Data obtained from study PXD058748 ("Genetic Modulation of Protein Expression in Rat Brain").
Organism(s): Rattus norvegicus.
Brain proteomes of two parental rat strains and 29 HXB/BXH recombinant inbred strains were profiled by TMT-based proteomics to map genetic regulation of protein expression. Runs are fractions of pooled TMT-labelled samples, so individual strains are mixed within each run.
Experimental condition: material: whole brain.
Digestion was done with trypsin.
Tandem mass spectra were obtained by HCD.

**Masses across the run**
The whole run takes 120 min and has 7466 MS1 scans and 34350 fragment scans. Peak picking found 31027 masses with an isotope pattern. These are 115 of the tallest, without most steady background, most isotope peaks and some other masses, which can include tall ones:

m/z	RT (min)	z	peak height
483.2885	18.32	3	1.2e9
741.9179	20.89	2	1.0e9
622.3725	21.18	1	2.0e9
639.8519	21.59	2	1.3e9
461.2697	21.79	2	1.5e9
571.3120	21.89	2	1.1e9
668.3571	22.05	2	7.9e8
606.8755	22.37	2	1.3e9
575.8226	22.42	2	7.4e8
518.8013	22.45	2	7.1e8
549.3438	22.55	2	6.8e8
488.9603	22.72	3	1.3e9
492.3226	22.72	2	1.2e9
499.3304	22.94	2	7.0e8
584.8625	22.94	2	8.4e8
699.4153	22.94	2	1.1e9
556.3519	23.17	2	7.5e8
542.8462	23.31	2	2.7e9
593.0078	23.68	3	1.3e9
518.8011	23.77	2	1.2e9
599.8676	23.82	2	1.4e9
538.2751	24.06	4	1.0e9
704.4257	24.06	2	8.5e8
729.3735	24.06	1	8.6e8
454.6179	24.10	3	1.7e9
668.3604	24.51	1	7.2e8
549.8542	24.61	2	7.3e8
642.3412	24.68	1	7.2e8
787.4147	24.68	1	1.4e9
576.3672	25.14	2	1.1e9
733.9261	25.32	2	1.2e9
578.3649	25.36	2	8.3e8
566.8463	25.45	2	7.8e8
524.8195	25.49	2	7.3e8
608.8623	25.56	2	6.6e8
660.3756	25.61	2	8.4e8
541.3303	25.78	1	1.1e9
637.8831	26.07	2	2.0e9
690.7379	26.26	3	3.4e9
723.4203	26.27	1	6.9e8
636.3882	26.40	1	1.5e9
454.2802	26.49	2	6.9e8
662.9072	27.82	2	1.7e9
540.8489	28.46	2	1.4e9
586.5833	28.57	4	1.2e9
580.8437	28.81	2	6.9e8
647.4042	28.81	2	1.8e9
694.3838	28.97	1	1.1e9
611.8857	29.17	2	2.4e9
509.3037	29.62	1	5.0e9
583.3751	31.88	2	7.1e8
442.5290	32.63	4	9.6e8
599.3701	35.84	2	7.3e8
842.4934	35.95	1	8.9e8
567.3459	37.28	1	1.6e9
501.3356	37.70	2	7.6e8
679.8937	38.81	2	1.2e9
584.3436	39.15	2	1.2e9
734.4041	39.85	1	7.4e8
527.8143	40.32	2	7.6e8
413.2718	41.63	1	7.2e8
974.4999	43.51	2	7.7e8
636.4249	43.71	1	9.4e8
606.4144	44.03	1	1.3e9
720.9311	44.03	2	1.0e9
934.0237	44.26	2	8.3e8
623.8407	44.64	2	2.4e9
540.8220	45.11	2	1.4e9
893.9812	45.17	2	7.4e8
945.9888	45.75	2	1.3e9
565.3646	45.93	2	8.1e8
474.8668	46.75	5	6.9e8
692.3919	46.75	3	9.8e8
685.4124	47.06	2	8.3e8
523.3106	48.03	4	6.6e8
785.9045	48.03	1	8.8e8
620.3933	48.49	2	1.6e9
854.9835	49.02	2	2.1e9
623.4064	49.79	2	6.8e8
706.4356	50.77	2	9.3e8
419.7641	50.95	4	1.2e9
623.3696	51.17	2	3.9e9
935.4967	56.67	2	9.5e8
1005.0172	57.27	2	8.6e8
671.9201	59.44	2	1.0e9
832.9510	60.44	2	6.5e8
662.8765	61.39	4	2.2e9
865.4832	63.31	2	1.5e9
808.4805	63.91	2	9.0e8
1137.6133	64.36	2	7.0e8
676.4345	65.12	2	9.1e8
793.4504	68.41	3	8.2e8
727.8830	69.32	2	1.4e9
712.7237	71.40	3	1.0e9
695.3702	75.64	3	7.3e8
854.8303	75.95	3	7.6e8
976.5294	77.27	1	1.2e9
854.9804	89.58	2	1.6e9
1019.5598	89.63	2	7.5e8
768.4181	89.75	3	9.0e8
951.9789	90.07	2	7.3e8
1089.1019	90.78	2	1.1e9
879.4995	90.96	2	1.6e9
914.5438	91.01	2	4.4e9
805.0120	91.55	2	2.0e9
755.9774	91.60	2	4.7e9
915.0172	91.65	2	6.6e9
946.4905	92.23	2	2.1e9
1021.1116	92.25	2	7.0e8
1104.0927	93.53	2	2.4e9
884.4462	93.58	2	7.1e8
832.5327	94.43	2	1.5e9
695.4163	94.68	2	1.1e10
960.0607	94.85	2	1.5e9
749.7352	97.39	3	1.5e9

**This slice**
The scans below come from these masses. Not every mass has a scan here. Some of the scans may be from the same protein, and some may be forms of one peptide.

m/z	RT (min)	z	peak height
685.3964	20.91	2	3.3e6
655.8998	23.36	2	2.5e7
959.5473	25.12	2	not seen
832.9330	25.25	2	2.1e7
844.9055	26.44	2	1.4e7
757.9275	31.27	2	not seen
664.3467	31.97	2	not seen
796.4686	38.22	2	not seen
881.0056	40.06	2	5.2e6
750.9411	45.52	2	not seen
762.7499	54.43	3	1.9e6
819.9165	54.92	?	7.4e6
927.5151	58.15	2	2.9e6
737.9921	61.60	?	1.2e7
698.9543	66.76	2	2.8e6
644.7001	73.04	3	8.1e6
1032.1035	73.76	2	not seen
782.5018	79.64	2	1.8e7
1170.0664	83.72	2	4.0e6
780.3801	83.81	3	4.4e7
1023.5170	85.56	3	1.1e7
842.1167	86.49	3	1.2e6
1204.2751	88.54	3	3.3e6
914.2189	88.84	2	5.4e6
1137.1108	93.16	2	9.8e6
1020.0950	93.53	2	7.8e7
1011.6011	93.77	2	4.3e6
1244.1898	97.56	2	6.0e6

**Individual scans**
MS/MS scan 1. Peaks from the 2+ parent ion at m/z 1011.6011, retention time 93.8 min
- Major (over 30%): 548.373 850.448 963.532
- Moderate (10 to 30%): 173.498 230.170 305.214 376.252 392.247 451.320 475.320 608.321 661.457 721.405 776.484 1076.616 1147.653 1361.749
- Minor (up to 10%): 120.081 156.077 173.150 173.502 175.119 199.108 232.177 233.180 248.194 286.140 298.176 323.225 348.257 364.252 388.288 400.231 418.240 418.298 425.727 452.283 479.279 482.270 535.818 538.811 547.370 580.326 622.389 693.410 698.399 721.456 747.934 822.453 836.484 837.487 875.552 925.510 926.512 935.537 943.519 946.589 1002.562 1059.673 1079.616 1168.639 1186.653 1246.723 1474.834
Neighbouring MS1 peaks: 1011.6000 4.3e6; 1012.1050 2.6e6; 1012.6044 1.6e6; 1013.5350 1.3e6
Interpreted peaks:
- int AVD, 286.140
- cleaved tag, 305.214
- a1, 364.252
- b1, 392.247
- y1, 451.320
- b2, 479.279
- y2, 548.373
- a3, 580.326
- b3, 608.321
- y3, 661.457
- a4, 693.410
- b4, 721.405
- y4, 776.484
- a5, 822.453
- b5, 850.448
- y5, 875.552
- a6, 935.537
- y6, 946.589
- b6, 963.532
- y7, 1059.673
- b7, 1076.616
- b8, 1147.653
- b9, 1246.723
- b10, 1361.749
- b11, 1474.834
Peptide call: (tmtpro)-SSEIEILAVDLPK(tmtpro), 0.99
From: eIF-2-alpha kinase GCN2 (Eif2ak4, D4A7V9)

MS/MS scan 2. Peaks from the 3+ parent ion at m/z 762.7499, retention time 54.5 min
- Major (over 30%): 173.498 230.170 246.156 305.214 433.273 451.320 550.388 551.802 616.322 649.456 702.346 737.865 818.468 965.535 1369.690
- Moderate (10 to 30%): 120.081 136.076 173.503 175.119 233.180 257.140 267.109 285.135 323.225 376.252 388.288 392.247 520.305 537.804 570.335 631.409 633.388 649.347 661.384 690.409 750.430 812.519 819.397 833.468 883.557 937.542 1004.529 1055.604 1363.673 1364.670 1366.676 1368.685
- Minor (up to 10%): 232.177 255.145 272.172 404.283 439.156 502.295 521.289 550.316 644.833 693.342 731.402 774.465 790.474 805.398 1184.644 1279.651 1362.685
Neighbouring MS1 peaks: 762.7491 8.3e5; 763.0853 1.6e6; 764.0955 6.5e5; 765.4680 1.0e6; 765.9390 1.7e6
Interpreted peaks:
- F immonium, 120.081
- Y immonium, 136.076
- int FH-CO, 257.140
- int HE, 267.109
- int FH, 285.135
- cleaved tag, 305.214
- b1, 433.273
- int HEGD, 439.156
- y1, 451.320
- b2-H2O, 502.295
- b2, 520.305
- y2, 550.388
- b7^2, 551.802
- b8^2, 616.322
- b3, 633.388
- b9^2, 644.833
- y3, 649.456
- b4, 690.409
- b10-H2O^2, 693.342
- b10^2, 702.346
- b11^2, 737.865
- a5, 790.474
- y4, 812.519
- b5, 818.468
- b12^2, 819.397
- y5, 883.557
- a6, 937.542
- b6, 965.535
- y7, 1055.604
- y8, 1184.644
Peptide call: (tmtpro)-QSIGQFHEGDAYVVK(tmtpro), 0.99
From: Supervillin (Svil, A0A8I6GFU3)

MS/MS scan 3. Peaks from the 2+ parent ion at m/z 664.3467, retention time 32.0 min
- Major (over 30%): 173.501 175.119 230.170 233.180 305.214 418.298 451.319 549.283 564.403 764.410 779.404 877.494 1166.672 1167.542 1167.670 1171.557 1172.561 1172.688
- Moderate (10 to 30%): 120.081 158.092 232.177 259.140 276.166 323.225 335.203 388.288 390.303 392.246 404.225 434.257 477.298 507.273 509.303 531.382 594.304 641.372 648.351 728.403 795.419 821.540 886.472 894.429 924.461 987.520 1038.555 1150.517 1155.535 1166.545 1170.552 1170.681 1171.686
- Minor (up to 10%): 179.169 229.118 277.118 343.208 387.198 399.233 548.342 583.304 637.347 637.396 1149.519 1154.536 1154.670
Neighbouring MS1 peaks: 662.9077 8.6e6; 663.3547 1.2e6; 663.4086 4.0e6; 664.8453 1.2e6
Interpreted peaks:
- F immonium, 120.081
- y1-NH3, 158.092
- y1, 175.119
- y2-NH3, 259.140
- y2, 276.166
- cleaved tag, 305.214
- y3-NH3, 387.198
- y3, 404.225
- b1, 434.257
- b2, 549.283
- b3, 648.351
- y6, 779.404
- b4, 795.419
- y7, 894.429
- b5, 924.461
Peptide call: (tmtpro)-EDVFEQTR, 0.99
From: eIF-2-alpha kinase GCN2 (Eif2ak4, D4A7V9)

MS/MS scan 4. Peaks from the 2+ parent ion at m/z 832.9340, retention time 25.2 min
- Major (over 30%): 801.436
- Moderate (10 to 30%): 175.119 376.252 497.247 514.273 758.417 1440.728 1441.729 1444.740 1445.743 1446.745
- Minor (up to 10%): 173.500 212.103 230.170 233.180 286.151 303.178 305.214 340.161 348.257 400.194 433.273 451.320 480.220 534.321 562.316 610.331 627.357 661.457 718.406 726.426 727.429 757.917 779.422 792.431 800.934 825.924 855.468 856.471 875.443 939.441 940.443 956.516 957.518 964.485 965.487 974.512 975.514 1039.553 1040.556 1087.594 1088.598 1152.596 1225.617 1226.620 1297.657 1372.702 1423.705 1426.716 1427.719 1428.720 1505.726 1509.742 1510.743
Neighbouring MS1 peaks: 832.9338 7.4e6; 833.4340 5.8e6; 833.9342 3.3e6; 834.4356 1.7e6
Interpreted peaks:
- y1, 175.119
- y2-NH3, 286.151
- y2, 303.178
- cleaved tag, 305.214
- int PNQ, 340.161
- a1, 348.257
- b1, 376.252
- y3-NH3, 400.194
- b2, 433.273
- y4-NH3, 497.247
- y4, 514.273
- a3, 534.321
- b3, 562.316
- y5-NH3, 610.331
- y5, 627.357
- y6, 726.426
- prec-CH4SO^2, 800.934
- y7, 855.468
- y7 isotope, 856.471
- b6-CH4SO, 875.443
- b6, 939.441
- b6 isotope, 940.443
- y8, 956.516
- b7-CH4SO, 974.512
- y9-CH4SO, 1039.553
- b8-CH4SO, 1087.594
- y11-CH4SO, 1225.617
Peptide call: (tmtpro)-AGEM(ox)TEVLPNQR, 0.99
From: SEC14-like protein 2 (Sec14l2, Q99MS0)

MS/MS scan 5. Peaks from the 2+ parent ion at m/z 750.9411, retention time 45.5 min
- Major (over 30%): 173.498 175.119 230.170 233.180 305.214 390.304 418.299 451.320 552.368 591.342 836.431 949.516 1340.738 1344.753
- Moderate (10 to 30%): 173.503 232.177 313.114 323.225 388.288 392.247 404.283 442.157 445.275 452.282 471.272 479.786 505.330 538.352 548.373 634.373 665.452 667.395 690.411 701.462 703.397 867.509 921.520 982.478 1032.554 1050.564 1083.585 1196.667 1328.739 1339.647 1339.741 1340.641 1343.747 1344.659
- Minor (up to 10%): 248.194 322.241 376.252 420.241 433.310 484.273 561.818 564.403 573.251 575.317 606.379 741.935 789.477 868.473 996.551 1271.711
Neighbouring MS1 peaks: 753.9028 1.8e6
Interpreted peaks:
- cleaved tag, 305.214
- a1, 390.304
- b1, 418.299
- y1-H2O, 433.310
- y1, 451.320
- b2, 505.330
- y2, 552.368
- a3, 606.379
- b3, 634.373
- y3, 665.452
- prec-H2O^2, 741.935
- b5, 836.431
- y5, 867.509
- a6, 921.520
- b6, 949.516
- y6, 996.551
- b7-H2O, 1032.554
- b7, 1050.564
- y7, 1083.585
Peptide call: (tmtpro)-LSEDSLTK(tmtpro), 0.98
From: Serine/threonine-protein kinase 3 (Stk3, O54748)

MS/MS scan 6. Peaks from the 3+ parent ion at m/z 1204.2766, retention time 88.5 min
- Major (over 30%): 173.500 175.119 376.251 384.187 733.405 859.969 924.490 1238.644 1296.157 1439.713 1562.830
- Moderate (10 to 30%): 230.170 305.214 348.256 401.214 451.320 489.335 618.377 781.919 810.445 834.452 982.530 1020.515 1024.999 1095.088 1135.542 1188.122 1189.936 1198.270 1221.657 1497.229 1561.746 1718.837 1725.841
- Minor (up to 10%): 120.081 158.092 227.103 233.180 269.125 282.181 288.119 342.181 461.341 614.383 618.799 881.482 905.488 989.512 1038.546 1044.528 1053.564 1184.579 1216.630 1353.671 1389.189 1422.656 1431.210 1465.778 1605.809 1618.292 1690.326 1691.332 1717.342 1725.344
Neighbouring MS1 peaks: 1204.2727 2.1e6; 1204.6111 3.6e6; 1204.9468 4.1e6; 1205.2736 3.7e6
Interpreted peaks:
- F immonium, 120.081
- y1-NH3, 158.092
- y1, 175.119
- int PE, 227.103
- int APL, 282.181
- int DTA, 288.119
- cleaved tag, 305.214
- int PPF, 342.181
- a1, 348.256
- b1, 376.251
- y3-NH3, 384.187
- y3, 401.214
- a2, 461.341
- b2, 489.335
- b3, 618.377
- b4, 733.405
- y15^2, 781.919
- y7, 810.445
- b5, 834.452
- y16^2, 859.969
- y8, 881.482
- b6, 905.488
- y17^2, 924.490
- y9, 982.530
- b7, 1020.515
- b16^2, 1024.999
- y19^2, 1038.546
- y10, 1053.564
- y20^2, 1095.088
- b8, 1135.542
- y22^2, 1188.122
- prec-H2O^3, 1198.270
- y12, 1221.657
- y23^2, 1238.644
- y24^2, 1296.157
- y25^2, 1353.671
- y26^2, 1389.189
- b11, 1422.656
- y27-NH3^2, 1431.210
- y27^2, 1439.713
- y14, 1465.778
- y28^2, 1497.229
- y29^2, 1561.746
- y15, 1562.830
- b28^2, 1605.809
- y30^2, 1618.292
Peptide call: (tmtpro)-ALEDTADDTGELVEERPPFPAATAPLAQPER, 0.99
From: Splicing regulator ARVCF (Arvcf, B4F7F3)

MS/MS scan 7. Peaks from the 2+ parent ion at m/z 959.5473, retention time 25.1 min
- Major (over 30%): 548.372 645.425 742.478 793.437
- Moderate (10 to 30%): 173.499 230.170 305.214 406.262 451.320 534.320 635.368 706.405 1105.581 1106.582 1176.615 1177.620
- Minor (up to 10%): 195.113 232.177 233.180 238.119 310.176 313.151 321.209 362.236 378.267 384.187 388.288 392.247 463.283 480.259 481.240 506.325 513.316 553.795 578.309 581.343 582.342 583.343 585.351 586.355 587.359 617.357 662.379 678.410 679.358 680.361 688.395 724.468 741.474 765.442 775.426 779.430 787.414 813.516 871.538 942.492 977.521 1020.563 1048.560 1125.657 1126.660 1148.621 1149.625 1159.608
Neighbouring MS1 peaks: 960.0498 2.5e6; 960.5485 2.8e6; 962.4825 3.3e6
Interpreted peaks:
- int PP, 195.113
- cleaved tag, 305.214
- int PSAG, 313.151
- a1, 378.267
- int PSAGA, 384.187
- b1, 406.262
- y1, 451.320
- b2, 463.283
- int PSAGAP, 481.240
- a3, 506.325
- b3, 534.320
- y2, 548.372
- b4-H2O, 617.357
- b4, 635.368
- y3, 645.425
- a5, 678.410
- b5-H2O, 688.395
- b5, 706.405
- y4-H2O, 724.468
- y4, 742.478
- a6, 765.442
- b6-H2O, 775.426
- b6, 793.437
- y5, 813.516
- b8, 977.521
- a9, 1020.563
- b9, 1048.560
- b10, 1105.581
- b10 isotope, 1106.582
- y9, 1125.657
- y9 isotope, 1126.660
- a11, 1148.621
- b11, 1176.615
Peptide call: (tmtpro)-TGATASPSAGAPPPK(tmtpro), 0.99
From: A-kinase anchor protein 1, mitochondrial (Akap1, O88884)

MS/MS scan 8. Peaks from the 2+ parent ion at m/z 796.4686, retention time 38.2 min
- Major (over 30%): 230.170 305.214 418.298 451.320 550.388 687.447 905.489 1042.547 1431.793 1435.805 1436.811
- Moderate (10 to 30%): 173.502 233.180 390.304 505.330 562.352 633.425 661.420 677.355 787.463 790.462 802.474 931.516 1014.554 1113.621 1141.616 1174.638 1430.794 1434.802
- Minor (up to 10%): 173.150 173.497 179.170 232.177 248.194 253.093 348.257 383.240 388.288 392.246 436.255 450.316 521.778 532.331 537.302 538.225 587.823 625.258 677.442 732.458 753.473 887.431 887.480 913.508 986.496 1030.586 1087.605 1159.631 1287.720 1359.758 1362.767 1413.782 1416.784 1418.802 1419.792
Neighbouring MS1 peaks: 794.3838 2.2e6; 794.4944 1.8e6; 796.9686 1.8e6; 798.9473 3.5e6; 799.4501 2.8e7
Interpreted peaks:
- int DH, 253.093
- cleaved tag, 305.214
- a1, 390.304
- b1, 418.298
- y1, 451.320
- b2, 505.330
- b7^2, 521.778
- y2, 550.388
- b3, 562.352
- y8^2, 587.823
- a4, 633.425
- b4, 661.420
- y3, 687.447
- prec-H2O^2, 787.463
- b5, 790.462
- y4, 802.474
- b6-H2O, 887.480
- b6, 905.489
- y5-H2O, 913.508
- y5, 931.516
- a7, 1014.554
- y6, 1030.586
- b7, 1042.547
- y7, 1087.605
- a8, 1113.621
- b8, 1141.616
- y8, 1174.638
Peptide call: (tmtpro)-LSGVEDHVK(tmtpro), 0.99
From: Solute carrier family 12 member 2 (Slc12a2, E9PTX9)

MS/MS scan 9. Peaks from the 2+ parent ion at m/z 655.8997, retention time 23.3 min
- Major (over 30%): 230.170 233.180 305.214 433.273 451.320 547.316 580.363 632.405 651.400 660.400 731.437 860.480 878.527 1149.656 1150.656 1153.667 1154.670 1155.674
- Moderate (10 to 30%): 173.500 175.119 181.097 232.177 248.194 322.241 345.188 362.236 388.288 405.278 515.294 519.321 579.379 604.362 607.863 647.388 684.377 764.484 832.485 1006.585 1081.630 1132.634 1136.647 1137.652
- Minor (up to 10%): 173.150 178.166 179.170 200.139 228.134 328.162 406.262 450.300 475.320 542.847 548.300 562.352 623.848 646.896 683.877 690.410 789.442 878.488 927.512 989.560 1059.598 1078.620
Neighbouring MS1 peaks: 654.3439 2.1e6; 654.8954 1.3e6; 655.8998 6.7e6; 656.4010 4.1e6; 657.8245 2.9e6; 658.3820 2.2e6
Interpreted peaks:
- cleaved tag, 305.214
- b1, 362.236
- a2, 405.278
- b2, 433.273
- y1, 451.320
- a3, 519.321
- b3, 547.316
- a4, 632.405
- prec-H2O^2, 646.896
- prec-NH3^2, 647.388
- y3, 651.400
- b4, 660.400
- y4, 764.484
- b5, 789.442
- a6, 832.485
- b6, 860.480
- y5, 878.527
Peptide call: (tmtpro)-GANIEAK(tmtpro), 0.80
From: Ankyrin repeat domain containing 26 (Ankrd26, M0R3T8), if the peptide is right

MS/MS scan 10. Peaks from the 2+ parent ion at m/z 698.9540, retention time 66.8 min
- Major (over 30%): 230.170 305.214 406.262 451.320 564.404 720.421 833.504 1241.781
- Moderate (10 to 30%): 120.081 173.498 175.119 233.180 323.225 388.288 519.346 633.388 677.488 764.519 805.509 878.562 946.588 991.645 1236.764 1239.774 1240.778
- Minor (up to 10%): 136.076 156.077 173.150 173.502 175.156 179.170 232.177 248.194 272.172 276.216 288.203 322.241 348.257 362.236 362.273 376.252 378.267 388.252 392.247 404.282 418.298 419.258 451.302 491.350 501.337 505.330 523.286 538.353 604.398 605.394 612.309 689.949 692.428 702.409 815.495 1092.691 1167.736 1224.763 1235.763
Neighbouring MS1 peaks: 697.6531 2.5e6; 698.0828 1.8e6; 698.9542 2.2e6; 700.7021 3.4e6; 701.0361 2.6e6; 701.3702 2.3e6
Interpreted peaks:
- cleaved tag, 305.214
- a1, 378.267
- b1, 406.262
- y1, 451.320
- a2, 491.350
- b2-H2O, 501.337
- b2, 519.346
- y2, 564.404
- a3, 605.394
- b3, 633.388
- y3, 677.488
- prec-H2O^2, 689.949
- a4, 692.428
- b4-H2O, 702.409
- b4, 720.421
- y4, 764.519
- a5, 805.509
- b5-H2O, 815.495
- b5, 833.504
- y5, 878.562
- b6, 946.588
- y6, 991.645
Peptide call: (tmtpro)-TINSLIK(tmtpro), 0.60 or (tmtpro)-TLNSLIK(tmtpro), 0.35
The sequence fits with Ile and with Leu.
From: eIF-2-alpha kinase GCN2 (Eif2ak4, D4A7V9) (or a close relative)

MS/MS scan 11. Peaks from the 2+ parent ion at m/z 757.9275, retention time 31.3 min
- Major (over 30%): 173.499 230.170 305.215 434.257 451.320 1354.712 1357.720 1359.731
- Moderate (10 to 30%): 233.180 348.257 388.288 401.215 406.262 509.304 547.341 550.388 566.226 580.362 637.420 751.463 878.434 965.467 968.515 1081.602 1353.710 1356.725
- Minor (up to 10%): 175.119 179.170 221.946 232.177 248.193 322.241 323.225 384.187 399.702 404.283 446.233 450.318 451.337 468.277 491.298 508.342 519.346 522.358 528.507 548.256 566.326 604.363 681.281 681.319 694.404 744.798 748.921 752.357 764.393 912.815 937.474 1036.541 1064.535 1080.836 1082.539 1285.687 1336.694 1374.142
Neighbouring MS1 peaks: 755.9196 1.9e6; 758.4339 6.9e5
Interpreted peaks:
- cleaved tag, 305.215
- a1, 406.262
- b1, 434.257
- y1, 451.320
- a2, 519.346
- b2, 547.341
- y2, 550.388
- b3, 604.363
- y3, 637.420
- prec-H2O^2, 748.921
- y4, 751.463
- b4, 764.393
- b5, 878.434
- a6, 937.474
- b6, 965.467
- y6, 968.515
- a7, 1036.541
- b7, 1064.535
- y7, 1081.602
Peptide call: (tmtpro)-ELGC(cam)NSVK(tmtpro), 0.99
From: protein-ribulosamine 3-kinase (Fn3krp, F7F739)

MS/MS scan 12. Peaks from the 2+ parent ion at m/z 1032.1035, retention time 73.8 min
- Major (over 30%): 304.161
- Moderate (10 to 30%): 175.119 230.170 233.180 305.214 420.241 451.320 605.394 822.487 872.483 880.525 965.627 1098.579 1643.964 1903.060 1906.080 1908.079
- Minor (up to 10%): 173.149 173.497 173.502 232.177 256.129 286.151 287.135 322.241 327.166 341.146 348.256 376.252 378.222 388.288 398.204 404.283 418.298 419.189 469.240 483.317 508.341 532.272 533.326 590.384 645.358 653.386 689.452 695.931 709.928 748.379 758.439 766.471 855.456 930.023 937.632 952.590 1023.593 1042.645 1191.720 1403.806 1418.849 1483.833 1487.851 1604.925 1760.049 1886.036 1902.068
Interpreted peaks:
- y1, 175.119
- y2-H2O, 286.151
- y2-NH3, 287.135
- y2, 304.161
- cleaved tag, 305.214
- int PEN, 341.146
- y3, 419.189
- b1, 420.241
- y4, 532.272
- b2, 533.326
- y5, 645.358
- b6^2, 653.386
- b7^2, 709.928
- y6, 758.439
- b8^2, 766.471
- y11^2, 822.487
- y7-NH3, 855.456
- y7, 872.483
- b10^2, 880.525
- a3, 937.632
- b3, 965.627
- prec-NH3^2, 1023.593
- y9, 1098.579
- b5, 1191.720
- b7, 1418.849
- y11, 1643.964
- b10, 1760.049
Peptide call: (tmtpro)-DLK(tmtpro)PENLLLDER, 0.50 or (tmtpro)-DIK(tmtpro)PENLLLDER, 0.50
The sequence fits with Ile and with Leu.
From: Serine/threonine-protein kinase BRSK2 (Brsk2, D3ZML2) (or a close relative)

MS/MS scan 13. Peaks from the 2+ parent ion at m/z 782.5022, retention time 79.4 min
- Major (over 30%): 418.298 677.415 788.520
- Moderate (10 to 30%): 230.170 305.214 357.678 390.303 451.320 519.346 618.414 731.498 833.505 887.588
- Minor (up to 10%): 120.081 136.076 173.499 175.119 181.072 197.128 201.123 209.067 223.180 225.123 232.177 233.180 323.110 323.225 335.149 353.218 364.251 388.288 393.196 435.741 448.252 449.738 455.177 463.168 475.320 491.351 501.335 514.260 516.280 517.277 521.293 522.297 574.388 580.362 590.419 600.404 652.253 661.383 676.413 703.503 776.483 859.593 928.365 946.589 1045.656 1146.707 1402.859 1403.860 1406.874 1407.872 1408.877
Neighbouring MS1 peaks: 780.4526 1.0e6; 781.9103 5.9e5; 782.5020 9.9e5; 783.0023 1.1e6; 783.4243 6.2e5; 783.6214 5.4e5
Interpreted peaks:
- int IS, 201.123
- cleaved tag, 305.214
- a1, 390.303
- b1, 418.298
- y1, 451.320
- y2, 580.362
- a3, 590.419
- b3-H2O, 600.404
- b3, 618.414
- y3, 677.415
- a4, 703.503
- b4, 731.498
- y7, 1146.707
Peptide call: (tmtpro)-LISLRPEK(tmtpro), 0.65
From: SEA domain-containing protein (Muc16, A0ABK0M105), if the peptide is right

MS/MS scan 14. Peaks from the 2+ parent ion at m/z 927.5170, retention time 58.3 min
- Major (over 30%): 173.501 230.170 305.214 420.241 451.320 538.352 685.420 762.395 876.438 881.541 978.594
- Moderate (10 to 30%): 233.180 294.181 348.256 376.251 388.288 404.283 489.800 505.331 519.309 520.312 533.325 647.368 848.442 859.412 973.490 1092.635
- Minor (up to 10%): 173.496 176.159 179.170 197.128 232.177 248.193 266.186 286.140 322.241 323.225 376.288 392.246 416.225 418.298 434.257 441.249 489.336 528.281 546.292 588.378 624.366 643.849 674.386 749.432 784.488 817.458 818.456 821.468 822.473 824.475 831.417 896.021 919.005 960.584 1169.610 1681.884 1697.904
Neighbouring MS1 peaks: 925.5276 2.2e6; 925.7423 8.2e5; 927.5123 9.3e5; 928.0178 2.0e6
Interpreted peaks:
- int PV, 197.128
- int PPV, 294.181
- cleaved tag, 305.214
- a1, 392.246
- b1, 420.241
- int PPVF, 441.249
- y1, 451.320
- y6^2, 489.800
- a2, 505.331
- int PPVFS, 528.281
- b2, 533.325
- y2, 538.352
- b3, 647.368
- y3, 685.420
- b4, 762.395
- y4, 784.488
- a5, 848.442
- b5-NH3, 859.412
- b5, 876.438
- y5, 881.541
- prec-NH3^2, 919.005
- y6-H2O, 960.584
- b6, 973.490
- y6, 978.594
- y7, 1092.635
- b8, 1169.610
Peptide call: (tmtpro)-DINDNPPVFSK(tmtpro), 0.99
From: RCG49295, isoform CRA_y (rCG_49295, A6J3A8)

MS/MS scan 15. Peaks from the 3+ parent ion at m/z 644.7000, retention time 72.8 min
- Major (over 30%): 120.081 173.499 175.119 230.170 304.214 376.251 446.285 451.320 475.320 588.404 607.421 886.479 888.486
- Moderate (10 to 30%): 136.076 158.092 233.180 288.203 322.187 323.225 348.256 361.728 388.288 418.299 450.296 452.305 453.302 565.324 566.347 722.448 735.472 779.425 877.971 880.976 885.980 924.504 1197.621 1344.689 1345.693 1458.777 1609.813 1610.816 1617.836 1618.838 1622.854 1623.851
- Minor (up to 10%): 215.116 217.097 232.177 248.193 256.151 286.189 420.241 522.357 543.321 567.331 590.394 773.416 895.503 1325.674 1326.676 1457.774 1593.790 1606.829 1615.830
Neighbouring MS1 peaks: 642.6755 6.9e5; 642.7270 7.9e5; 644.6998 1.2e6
Interpreted peaks:
- F immonium, 120.081
- y1-NH3, 158.092
- y1, 175.119
- y2^2, 304.214
- a1, 348.256
- y3^2, 361.728
- b1, 376.251
- b2, 475.320
- b3, 588.404
- y2-NH3, 590.394
- y2, 607.421
- y3, 722.448
- b4, 735.472
- b5, 895.503
- y5, 924.504
- y7, 1197.621
- b9, 1325.674
- y8-H2O, 1326.676
- y8, 1344.689
- y8 isotope, 1345.693
- y9, 1457.774
- y9 isotope, 1458.777
Peptide call: (tmtpro)-AVLFC(cam)LSDDK(tmtpro)R, 0.99
From: Cofilin 2, muscle (Predicted), isoform CRA_b (Cfl2, A6HBL2)

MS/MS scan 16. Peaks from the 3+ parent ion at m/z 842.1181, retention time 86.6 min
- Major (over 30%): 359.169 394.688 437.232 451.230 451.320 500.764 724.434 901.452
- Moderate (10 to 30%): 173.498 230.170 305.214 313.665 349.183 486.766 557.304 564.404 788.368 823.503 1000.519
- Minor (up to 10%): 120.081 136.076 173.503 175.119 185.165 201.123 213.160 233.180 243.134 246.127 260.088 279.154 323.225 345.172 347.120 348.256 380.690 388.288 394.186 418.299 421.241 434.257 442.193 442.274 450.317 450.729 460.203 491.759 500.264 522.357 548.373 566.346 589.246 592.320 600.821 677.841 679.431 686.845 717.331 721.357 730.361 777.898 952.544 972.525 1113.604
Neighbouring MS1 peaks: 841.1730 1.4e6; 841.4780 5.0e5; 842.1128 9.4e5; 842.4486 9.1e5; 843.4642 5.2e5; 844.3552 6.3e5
Interpreted peaks:
- int LV-CO, 185.165
- int IS, 201.123
- int LV, 213.160
- int LE, 243.134
- int SGD, 260.088
- b2^2, 279.154
- cleaved tag, 305.214
- int SGDS, 347.120
- b3^2, 359.169
- b4^2, 394.688
- b1, 442.274
- b5^2, 451.230
- y1, 451.320
- b6-H2O^2, 491.759
- b6^2, 500.764
- b2, 557.304
- y2, 564.404
- b8^2, 600.821
- b10-H2O^2, 677.841
- b10^2, 686.845
- b3, 717.331
- b11-H2O^2, 721.357
- y3, 724.434
- b11^2, 730.361
- b12-H2O^2, 777.898
- b4, 788.368
- y4, 823.503
- b5, 901.452
- y5, 952.544
- a6, 972.525
- b6, 1000.519
- b7, 1113.604
Peptide call: (tmtpro)-HDC(cam)ALVISGDSLEVC(cam)LK(tmtpro), 0.99
From: Phospholipid-transporting ATPase (Atp9a, A0A8I6GI47)

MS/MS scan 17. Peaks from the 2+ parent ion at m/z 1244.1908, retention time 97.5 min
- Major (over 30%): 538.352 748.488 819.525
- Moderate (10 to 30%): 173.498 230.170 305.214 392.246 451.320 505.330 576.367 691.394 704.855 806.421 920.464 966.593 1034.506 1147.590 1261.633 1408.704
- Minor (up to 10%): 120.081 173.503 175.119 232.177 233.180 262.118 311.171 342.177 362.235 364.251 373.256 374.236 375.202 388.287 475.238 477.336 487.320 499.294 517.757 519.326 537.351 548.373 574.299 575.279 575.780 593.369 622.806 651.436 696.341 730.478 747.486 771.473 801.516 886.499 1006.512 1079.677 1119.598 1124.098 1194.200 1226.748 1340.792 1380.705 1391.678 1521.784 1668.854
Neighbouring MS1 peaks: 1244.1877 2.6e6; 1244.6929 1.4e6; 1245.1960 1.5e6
Interpreted peaks:
- F immonium, 120.081
- int NF, 262.118
- cleaved tag, 305.214
- int NNL, 342.177
- a1, 364.251
- int LNF, 375.202
- b1, 392.246
- y1, 451.320
- a2, 477.336
- b2-H2O, 487.320
- b2, 505.330
- y2, 538.352
- a3, 548.373
- b3, 576.367
- y3, 651.436
- b4, 691.394
- y4-H2O, 730.478
- y4, 748.488
- y5-H2O, 801.516
- b5, 806.421
- y5, 819.525
- b6, 920.464
- y6, 966.593
- a7, 1006.512
- b7, 1034.506
- y7, 1079.677
- a8, 1119.598
- b8, 1147.590
- y8, 1226.748
- b9, 1261.633
- y9, 1340.792
- a10, 1380.705
- b10-NH3, 1391.678
- b10, 1408.704
- b11, 1521.784
- b12, 1668.854
Peptide call: (tmtpro)-SLADDNNLNFLFAPLSK(tmtpro), 0.99
From: Cyclin Y-like 1 (Ccnyl1, F1M4U0)

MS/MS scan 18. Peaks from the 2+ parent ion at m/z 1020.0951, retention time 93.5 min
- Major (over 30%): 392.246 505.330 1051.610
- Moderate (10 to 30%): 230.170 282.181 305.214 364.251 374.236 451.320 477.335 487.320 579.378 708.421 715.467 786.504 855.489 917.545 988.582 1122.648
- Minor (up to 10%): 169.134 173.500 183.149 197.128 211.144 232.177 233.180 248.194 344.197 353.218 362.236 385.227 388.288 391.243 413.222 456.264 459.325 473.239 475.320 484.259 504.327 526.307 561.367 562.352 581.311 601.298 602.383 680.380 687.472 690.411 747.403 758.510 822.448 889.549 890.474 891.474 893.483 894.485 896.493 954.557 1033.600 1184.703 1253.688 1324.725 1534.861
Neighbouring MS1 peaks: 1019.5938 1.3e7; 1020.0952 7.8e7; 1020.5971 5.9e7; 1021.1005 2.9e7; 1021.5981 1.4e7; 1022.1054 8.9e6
Interpreted peaks:
- int PV-CO, 169.134
- int IP-CO, 183.149
- int PV, 197.128
- int IP, 211.144
- int PLA, 282.181
- cleaved tag, 305.214
- int PVF, 344.197
- a1, 364.251
- b1, 392.246
- int PLAM, 413.222
- y1, 451.320
- int PVFE, 473.239
- a2, 477.335
- int PLAMA, 484.259
- b2-H2O, 487.320
- b2, 505.330
- y6^2, 526.307
- y2-H2O, 561.367
- y2-NH3, 562.352
- y2, 579.378
- int PLAMAP, 581.311
- int PVFEQ, 601.298
- b3, 602.383
- a4, 687.472
- y3-H2O, 690.411
- y3, 708.421
- b4, 715.467
- a5, 758.510
- b5, 786.504
- y4, 855.489
- a6, 889.549
- b6, 917.545
- y5, 954.557
- b7, 988.582
- y6-H2O, 1033.600
- y6, 1051.610
- y7, 1122.648
- b9, 1184.703
- y8, 1253.688
- y9, 1324.725
- y11, 1534.861
Peptide call: (tmtpro)-SIPLAMAPVFEQK(tmtpro), 0.99
From: Coatomer subunit gamma (Copg2, A0ABK0L4I3)

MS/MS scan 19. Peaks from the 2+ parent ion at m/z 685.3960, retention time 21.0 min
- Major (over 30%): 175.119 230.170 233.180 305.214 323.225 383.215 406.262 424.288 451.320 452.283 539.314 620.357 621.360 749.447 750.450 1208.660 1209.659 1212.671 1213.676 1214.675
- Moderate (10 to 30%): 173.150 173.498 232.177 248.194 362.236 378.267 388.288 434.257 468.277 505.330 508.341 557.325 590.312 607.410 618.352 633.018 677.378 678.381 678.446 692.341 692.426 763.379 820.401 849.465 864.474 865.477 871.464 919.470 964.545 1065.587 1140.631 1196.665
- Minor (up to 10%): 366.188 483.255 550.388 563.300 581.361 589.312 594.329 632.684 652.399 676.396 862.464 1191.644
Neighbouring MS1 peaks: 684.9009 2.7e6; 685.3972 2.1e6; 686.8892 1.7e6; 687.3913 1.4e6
Interpreted peaks:
- cleaved tag, 305.214
- a1, 406.262
- b1, 434.257
- y1, 451.320
- y2, 550.388
- b2, 563.300
- y3, 607.410
- prec-H2O^2, 676.396
- y4, 678.446
- b3, 692.341
- b4, 763.379
- b5, 820.401
- b6, 919.470
Peptide call: (tmtpro)-EEEAGVK(tmtpro), 0.90
From: Rho GTPase-activating protein 24 (Arhgap24, Q5U2Z7)
Apparently also in the isolation window: (tmtpro)-TVDGPSGK(tmtpro) [z=2] - b2 505.330, y2 508.341, b3 620.357, b4 677.378, y4 692.426, y5 749.447, y6 864.474

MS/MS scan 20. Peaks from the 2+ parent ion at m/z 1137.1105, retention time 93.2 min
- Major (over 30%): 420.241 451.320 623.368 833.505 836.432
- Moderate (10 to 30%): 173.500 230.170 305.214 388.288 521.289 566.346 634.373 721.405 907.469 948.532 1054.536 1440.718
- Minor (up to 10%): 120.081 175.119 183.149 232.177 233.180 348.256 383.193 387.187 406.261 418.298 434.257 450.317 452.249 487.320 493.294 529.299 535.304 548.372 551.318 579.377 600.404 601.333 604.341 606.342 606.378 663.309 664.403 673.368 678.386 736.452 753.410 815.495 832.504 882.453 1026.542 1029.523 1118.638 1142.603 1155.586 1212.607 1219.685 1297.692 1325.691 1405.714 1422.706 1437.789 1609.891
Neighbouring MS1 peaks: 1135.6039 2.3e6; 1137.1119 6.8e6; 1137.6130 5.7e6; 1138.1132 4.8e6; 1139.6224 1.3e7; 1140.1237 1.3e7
Interpreted peaks:
- F immonium, 120.081
- cleaved tag, 305.214
- int GLDP, 383.193
- int LSDA, 387.187
- b1, 420.241
- y1, 451.320
- a2, 493.294
- b2, 521.289
- y2, 566.346
- y3-NH3, 606.342
- a3, 606.378
- y3, 623.368
- b3, 634.373
- b4, 721.405
- y4, 736.452
- y5-H2O, 815.495
- y5, 833.505
- b5, 836.432
- b6, 907.469
- y6, 948.532
- a7, 1026.542
- b7, 1054.536
- y8, 1118.638
- b8, 1155.586
- b9, 1212.607
- y9, 1219.685
- a10, 1297.692
- b10, 1325.691
- b11-H2O, 1422.706
- y11, 1437.789
- b11, 1440.718
Peptide call: (tmtpro)-DTLSDAFTGLDPLGDK(tmtpro), 0.99
From: Disabled homolog 2 (Dab2, O88797)

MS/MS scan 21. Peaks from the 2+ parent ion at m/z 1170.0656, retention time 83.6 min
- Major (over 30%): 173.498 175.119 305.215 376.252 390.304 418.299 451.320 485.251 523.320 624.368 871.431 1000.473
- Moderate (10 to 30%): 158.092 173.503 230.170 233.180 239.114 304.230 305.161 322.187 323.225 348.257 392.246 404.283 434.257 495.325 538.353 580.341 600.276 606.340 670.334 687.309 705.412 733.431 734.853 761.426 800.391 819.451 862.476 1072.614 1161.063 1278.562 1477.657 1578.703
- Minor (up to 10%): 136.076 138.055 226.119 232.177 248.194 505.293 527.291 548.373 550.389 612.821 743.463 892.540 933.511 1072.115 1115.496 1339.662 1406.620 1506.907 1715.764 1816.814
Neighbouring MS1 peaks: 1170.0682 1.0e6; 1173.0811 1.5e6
Interpreted peaks:
- Y immonium, 136.076
- y1-NH3, 158.092
- y1, 175.119
- int TH, 239.114
- y2-NH3, 305.161
- cleaved tag, 305.215
- y2, 322.187
- a1, 348.257
- b1, 376.252
- y3, 485.251
- a2, 495.325
- b2, 523.320
- y4, 600.276
- b8^2, 612.821
- b3, 624.368
- b9^2, 670.334
- y5, 687.309
- a4, 733.431
- b10^2, 734.853
- b4, 761.426
- y6, 800.391
- b5, 862.476
- y7, 871.431
- b6, 933.511
- y8, 1000.473
- y9, 1115.496
- prec-H2O^2, 1161.063
- y10, 1278.562
- b9, 1339.662
- y11, 1406.620
- y12, 1477.657
- y13, 1578.703
- y14, 1715.764
- y15, 1816.814
Peptide call: (tmtpro)-AFTHTAQYDEAISDYFR, 0.99
From: Bifunctional purine biosynthesis protein ATIC (Atic, O35567)

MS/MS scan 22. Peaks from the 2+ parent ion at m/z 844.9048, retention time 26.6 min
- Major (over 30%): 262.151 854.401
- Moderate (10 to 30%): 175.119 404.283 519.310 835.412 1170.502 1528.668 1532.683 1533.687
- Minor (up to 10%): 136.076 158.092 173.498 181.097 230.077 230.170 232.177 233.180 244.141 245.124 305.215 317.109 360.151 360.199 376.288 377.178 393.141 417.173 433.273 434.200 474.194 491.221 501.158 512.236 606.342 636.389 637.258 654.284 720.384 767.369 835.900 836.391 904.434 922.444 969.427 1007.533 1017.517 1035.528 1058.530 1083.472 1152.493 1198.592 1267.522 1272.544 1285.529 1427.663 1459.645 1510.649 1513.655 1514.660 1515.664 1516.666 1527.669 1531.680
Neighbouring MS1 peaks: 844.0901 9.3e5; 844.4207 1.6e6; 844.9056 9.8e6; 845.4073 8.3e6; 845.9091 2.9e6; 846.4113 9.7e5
Interpreted peaks:
- Y immonium, 136.076
- y1-NH3, 158.092
- y1, 175.119
- int ND, 230.077
- y2-H2O, 244.141
- y2-NH3, 245.124
- y2, 262.151
- cleaved tag, 305.215
- int DSN, 317.109
- y3-NH3, 360.151
- a1, 376.288
- y3, 377.178
- int YGGD, 393.141
- b1, 404.283
- y4-NH3, 417.173
- y4, 434.200
- y5-NH3, 474.194
- y5, 491.221
- b2, 519.310
- b3, 606.342
- y6-NH3, 637.258
- y6, 654.284
- b4, 720.384
- y7, 767.369
- b5, 835.412
- prec-H2O^2, 835.900
- prec-NH3^2, 836.391
- y8, 854.401
- b6-H2O, 904.434
- b6, 922.444
- y9, 969.427
- a7, 1007.533
- b7-H2O, 1017.517
- b7, 1035.528
- y10, 1083.472
- y11-H2O, 1152.493
- y11, 1170.502
- b8, 1198.592
- y12-H2O, 1267.522
- y12, 1285.529
- b11, 1427.663
Peptide call: (tmtpro)-VDSNDSLYGGDSR, 0.99
From: VPS35 endosomal protein-sorting factor-like (Vps35l, Q5XI83)

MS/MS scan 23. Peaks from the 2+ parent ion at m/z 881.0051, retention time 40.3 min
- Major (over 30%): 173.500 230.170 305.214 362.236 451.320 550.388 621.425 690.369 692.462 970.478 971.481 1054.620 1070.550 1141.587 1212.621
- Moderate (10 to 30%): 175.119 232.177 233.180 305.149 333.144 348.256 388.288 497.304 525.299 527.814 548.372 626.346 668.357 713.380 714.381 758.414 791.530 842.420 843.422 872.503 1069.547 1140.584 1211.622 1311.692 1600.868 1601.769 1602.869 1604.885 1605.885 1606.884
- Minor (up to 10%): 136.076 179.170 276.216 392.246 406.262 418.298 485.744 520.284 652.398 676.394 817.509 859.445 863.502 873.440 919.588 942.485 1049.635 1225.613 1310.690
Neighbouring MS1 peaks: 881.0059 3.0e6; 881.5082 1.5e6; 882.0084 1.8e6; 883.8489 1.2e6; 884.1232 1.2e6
Interpreted peaks:
- Y immonium, 136.076
- cleaved tag, 305.214
- b1, 362.236
- y1, 451.320
- a2, 497.304
- b2, 525.299
- y2, 550.388
- y3, 621.425
- b3, 626.346
- y4, 692.462
- b4, 713.380
- y5, 791.530
- b5, 842.420
- y6, 919.588
- a6, 942.485
- b6, 970.478
- b6 isotope, 971.481
- b7, 1069.547
- b8, 1140.584
- b9, 1211.622
- b10, 1310.690
Peptide call: (tmtpro)-GYTSEQVAAVK(tmtpro), 0.99
From: DnaJ (Hsp40) homolog, subfamily B, member 12 (Dnajb12, Q5FVC4)

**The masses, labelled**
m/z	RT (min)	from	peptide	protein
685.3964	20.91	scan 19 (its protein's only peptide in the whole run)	(tmtpro)-EEEAGVK(tmtpro)	Arhgap24 (rests on one peptide)
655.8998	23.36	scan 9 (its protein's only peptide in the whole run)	(tmtpro)-GANIEAK(tmtpro) (uncertain)	Ankrd26, if the peptide is right (rests on one peptide)
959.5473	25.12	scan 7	(tmtpro)-TGATASPSAGAPPPK(tmtpro)	Akap1
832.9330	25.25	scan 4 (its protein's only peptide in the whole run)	(tmtpro)-AGEM(ox)TEVLPNQR	Sec14l2 (rests on one peptide)
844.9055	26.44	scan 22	(tmtpro)-VDSNDSLYGGDSR	Vps35l
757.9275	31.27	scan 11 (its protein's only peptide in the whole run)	(tmtpro)-ELGC(cam)NSVK(tmtpro)	Fn3krp (rests on one peptide)
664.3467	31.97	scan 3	(tmtpro)-EDVFEQTR	Eif2ak4
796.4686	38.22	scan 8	(tmtpro)-LSGVEDHVK(tmtpro)	Slc12a2
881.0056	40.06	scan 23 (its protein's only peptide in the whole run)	(tmtpro)-GYTSEQVAAVK(tmtpro)	Dnajb12 (rests on one peptide)
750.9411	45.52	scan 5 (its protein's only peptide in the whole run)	(tmtpro)-LSEDSLTK(tmtpro)	Stk3 (rests on one peptide)
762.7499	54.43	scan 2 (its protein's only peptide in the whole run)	(tmtpro)-QSIGQFHEGDAYVVK(tmtpro)	Svil (rests on one peptide)
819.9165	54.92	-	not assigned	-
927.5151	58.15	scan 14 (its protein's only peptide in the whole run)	(tmtpro)-DINDNPPVFSK(tmtpro)	RCG49295, isoform CRA_y (A6J3A8) (rests on one peptide)
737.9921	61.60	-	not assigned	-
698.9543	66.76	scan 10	(tmtpro)-TINSLIK(tmtpro) (I or L uncertain)	Eif2ak4 (or a close relative)
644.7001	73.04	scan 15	(tmtpro)-AVLFC(cam)LSDDK(tmtpro)R	Cfl2
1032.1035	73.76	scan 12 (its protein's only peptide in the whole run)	(tmtpro)-DLK(tmtpro)PENLLLDER (I or L uncertain)	Brsk2 (or a close relative) (rests on one peptide)
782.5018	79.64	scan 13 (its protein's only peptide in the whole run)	(tmtpro)-LISLRPEK(tmtpro) (uncertain)	Muc16, if the peptide is right (rests on one peptide)
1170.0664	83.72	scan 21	(tmtpro)-AFTHTAQYDEAISDYFR	Atic
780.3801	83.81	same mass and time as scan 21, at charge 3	(tmtpro)-AFTHTAQYDEAISDYFR	Atic
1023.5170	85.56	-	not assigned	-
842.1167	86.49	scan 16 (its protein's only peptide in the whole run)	(tmtpro)-HDC(cam)ALVISGDSLEVC(cam)LK(tmtpro)	Atp9a (rests on one peptide)
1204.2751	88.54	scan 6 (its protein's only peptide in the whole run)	(tmtpro)-ALEDTADDTGELVEERPPFPAATAPLAQPER	Arvcf (rests on one peptide)
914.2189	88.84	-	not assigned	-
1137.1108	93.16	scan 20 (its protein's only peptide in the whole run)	(tmtpro)-DTLSDAFTGLDPLGDK(tmtpro)	Dab2 (rests on one peptide)
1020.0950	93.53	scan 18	(tmtpro)-SIPLAMAPVFEQK(tmtpro)	Copg2
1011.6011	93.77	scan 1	(tmtpro)-SSEIEILAVDLPK(tmtpro)	Eif2ak4
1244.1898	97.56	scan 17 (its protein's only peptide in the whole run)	(tmtpro)-SLADDNNLNFLFAPLSK(tmtpro)	Ccnyl1 (rests on one peptide)

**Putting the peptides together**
- Scans 1, 3 and 10: 3 peptides of eIF-2-alpha kinase GCN2 (Eif2ak4, D4A7V9). These scans cover residues 456-463, 1273-1279 and 1569-1581 of its 1649 residues. 1 of the peptides could also come from a close relative.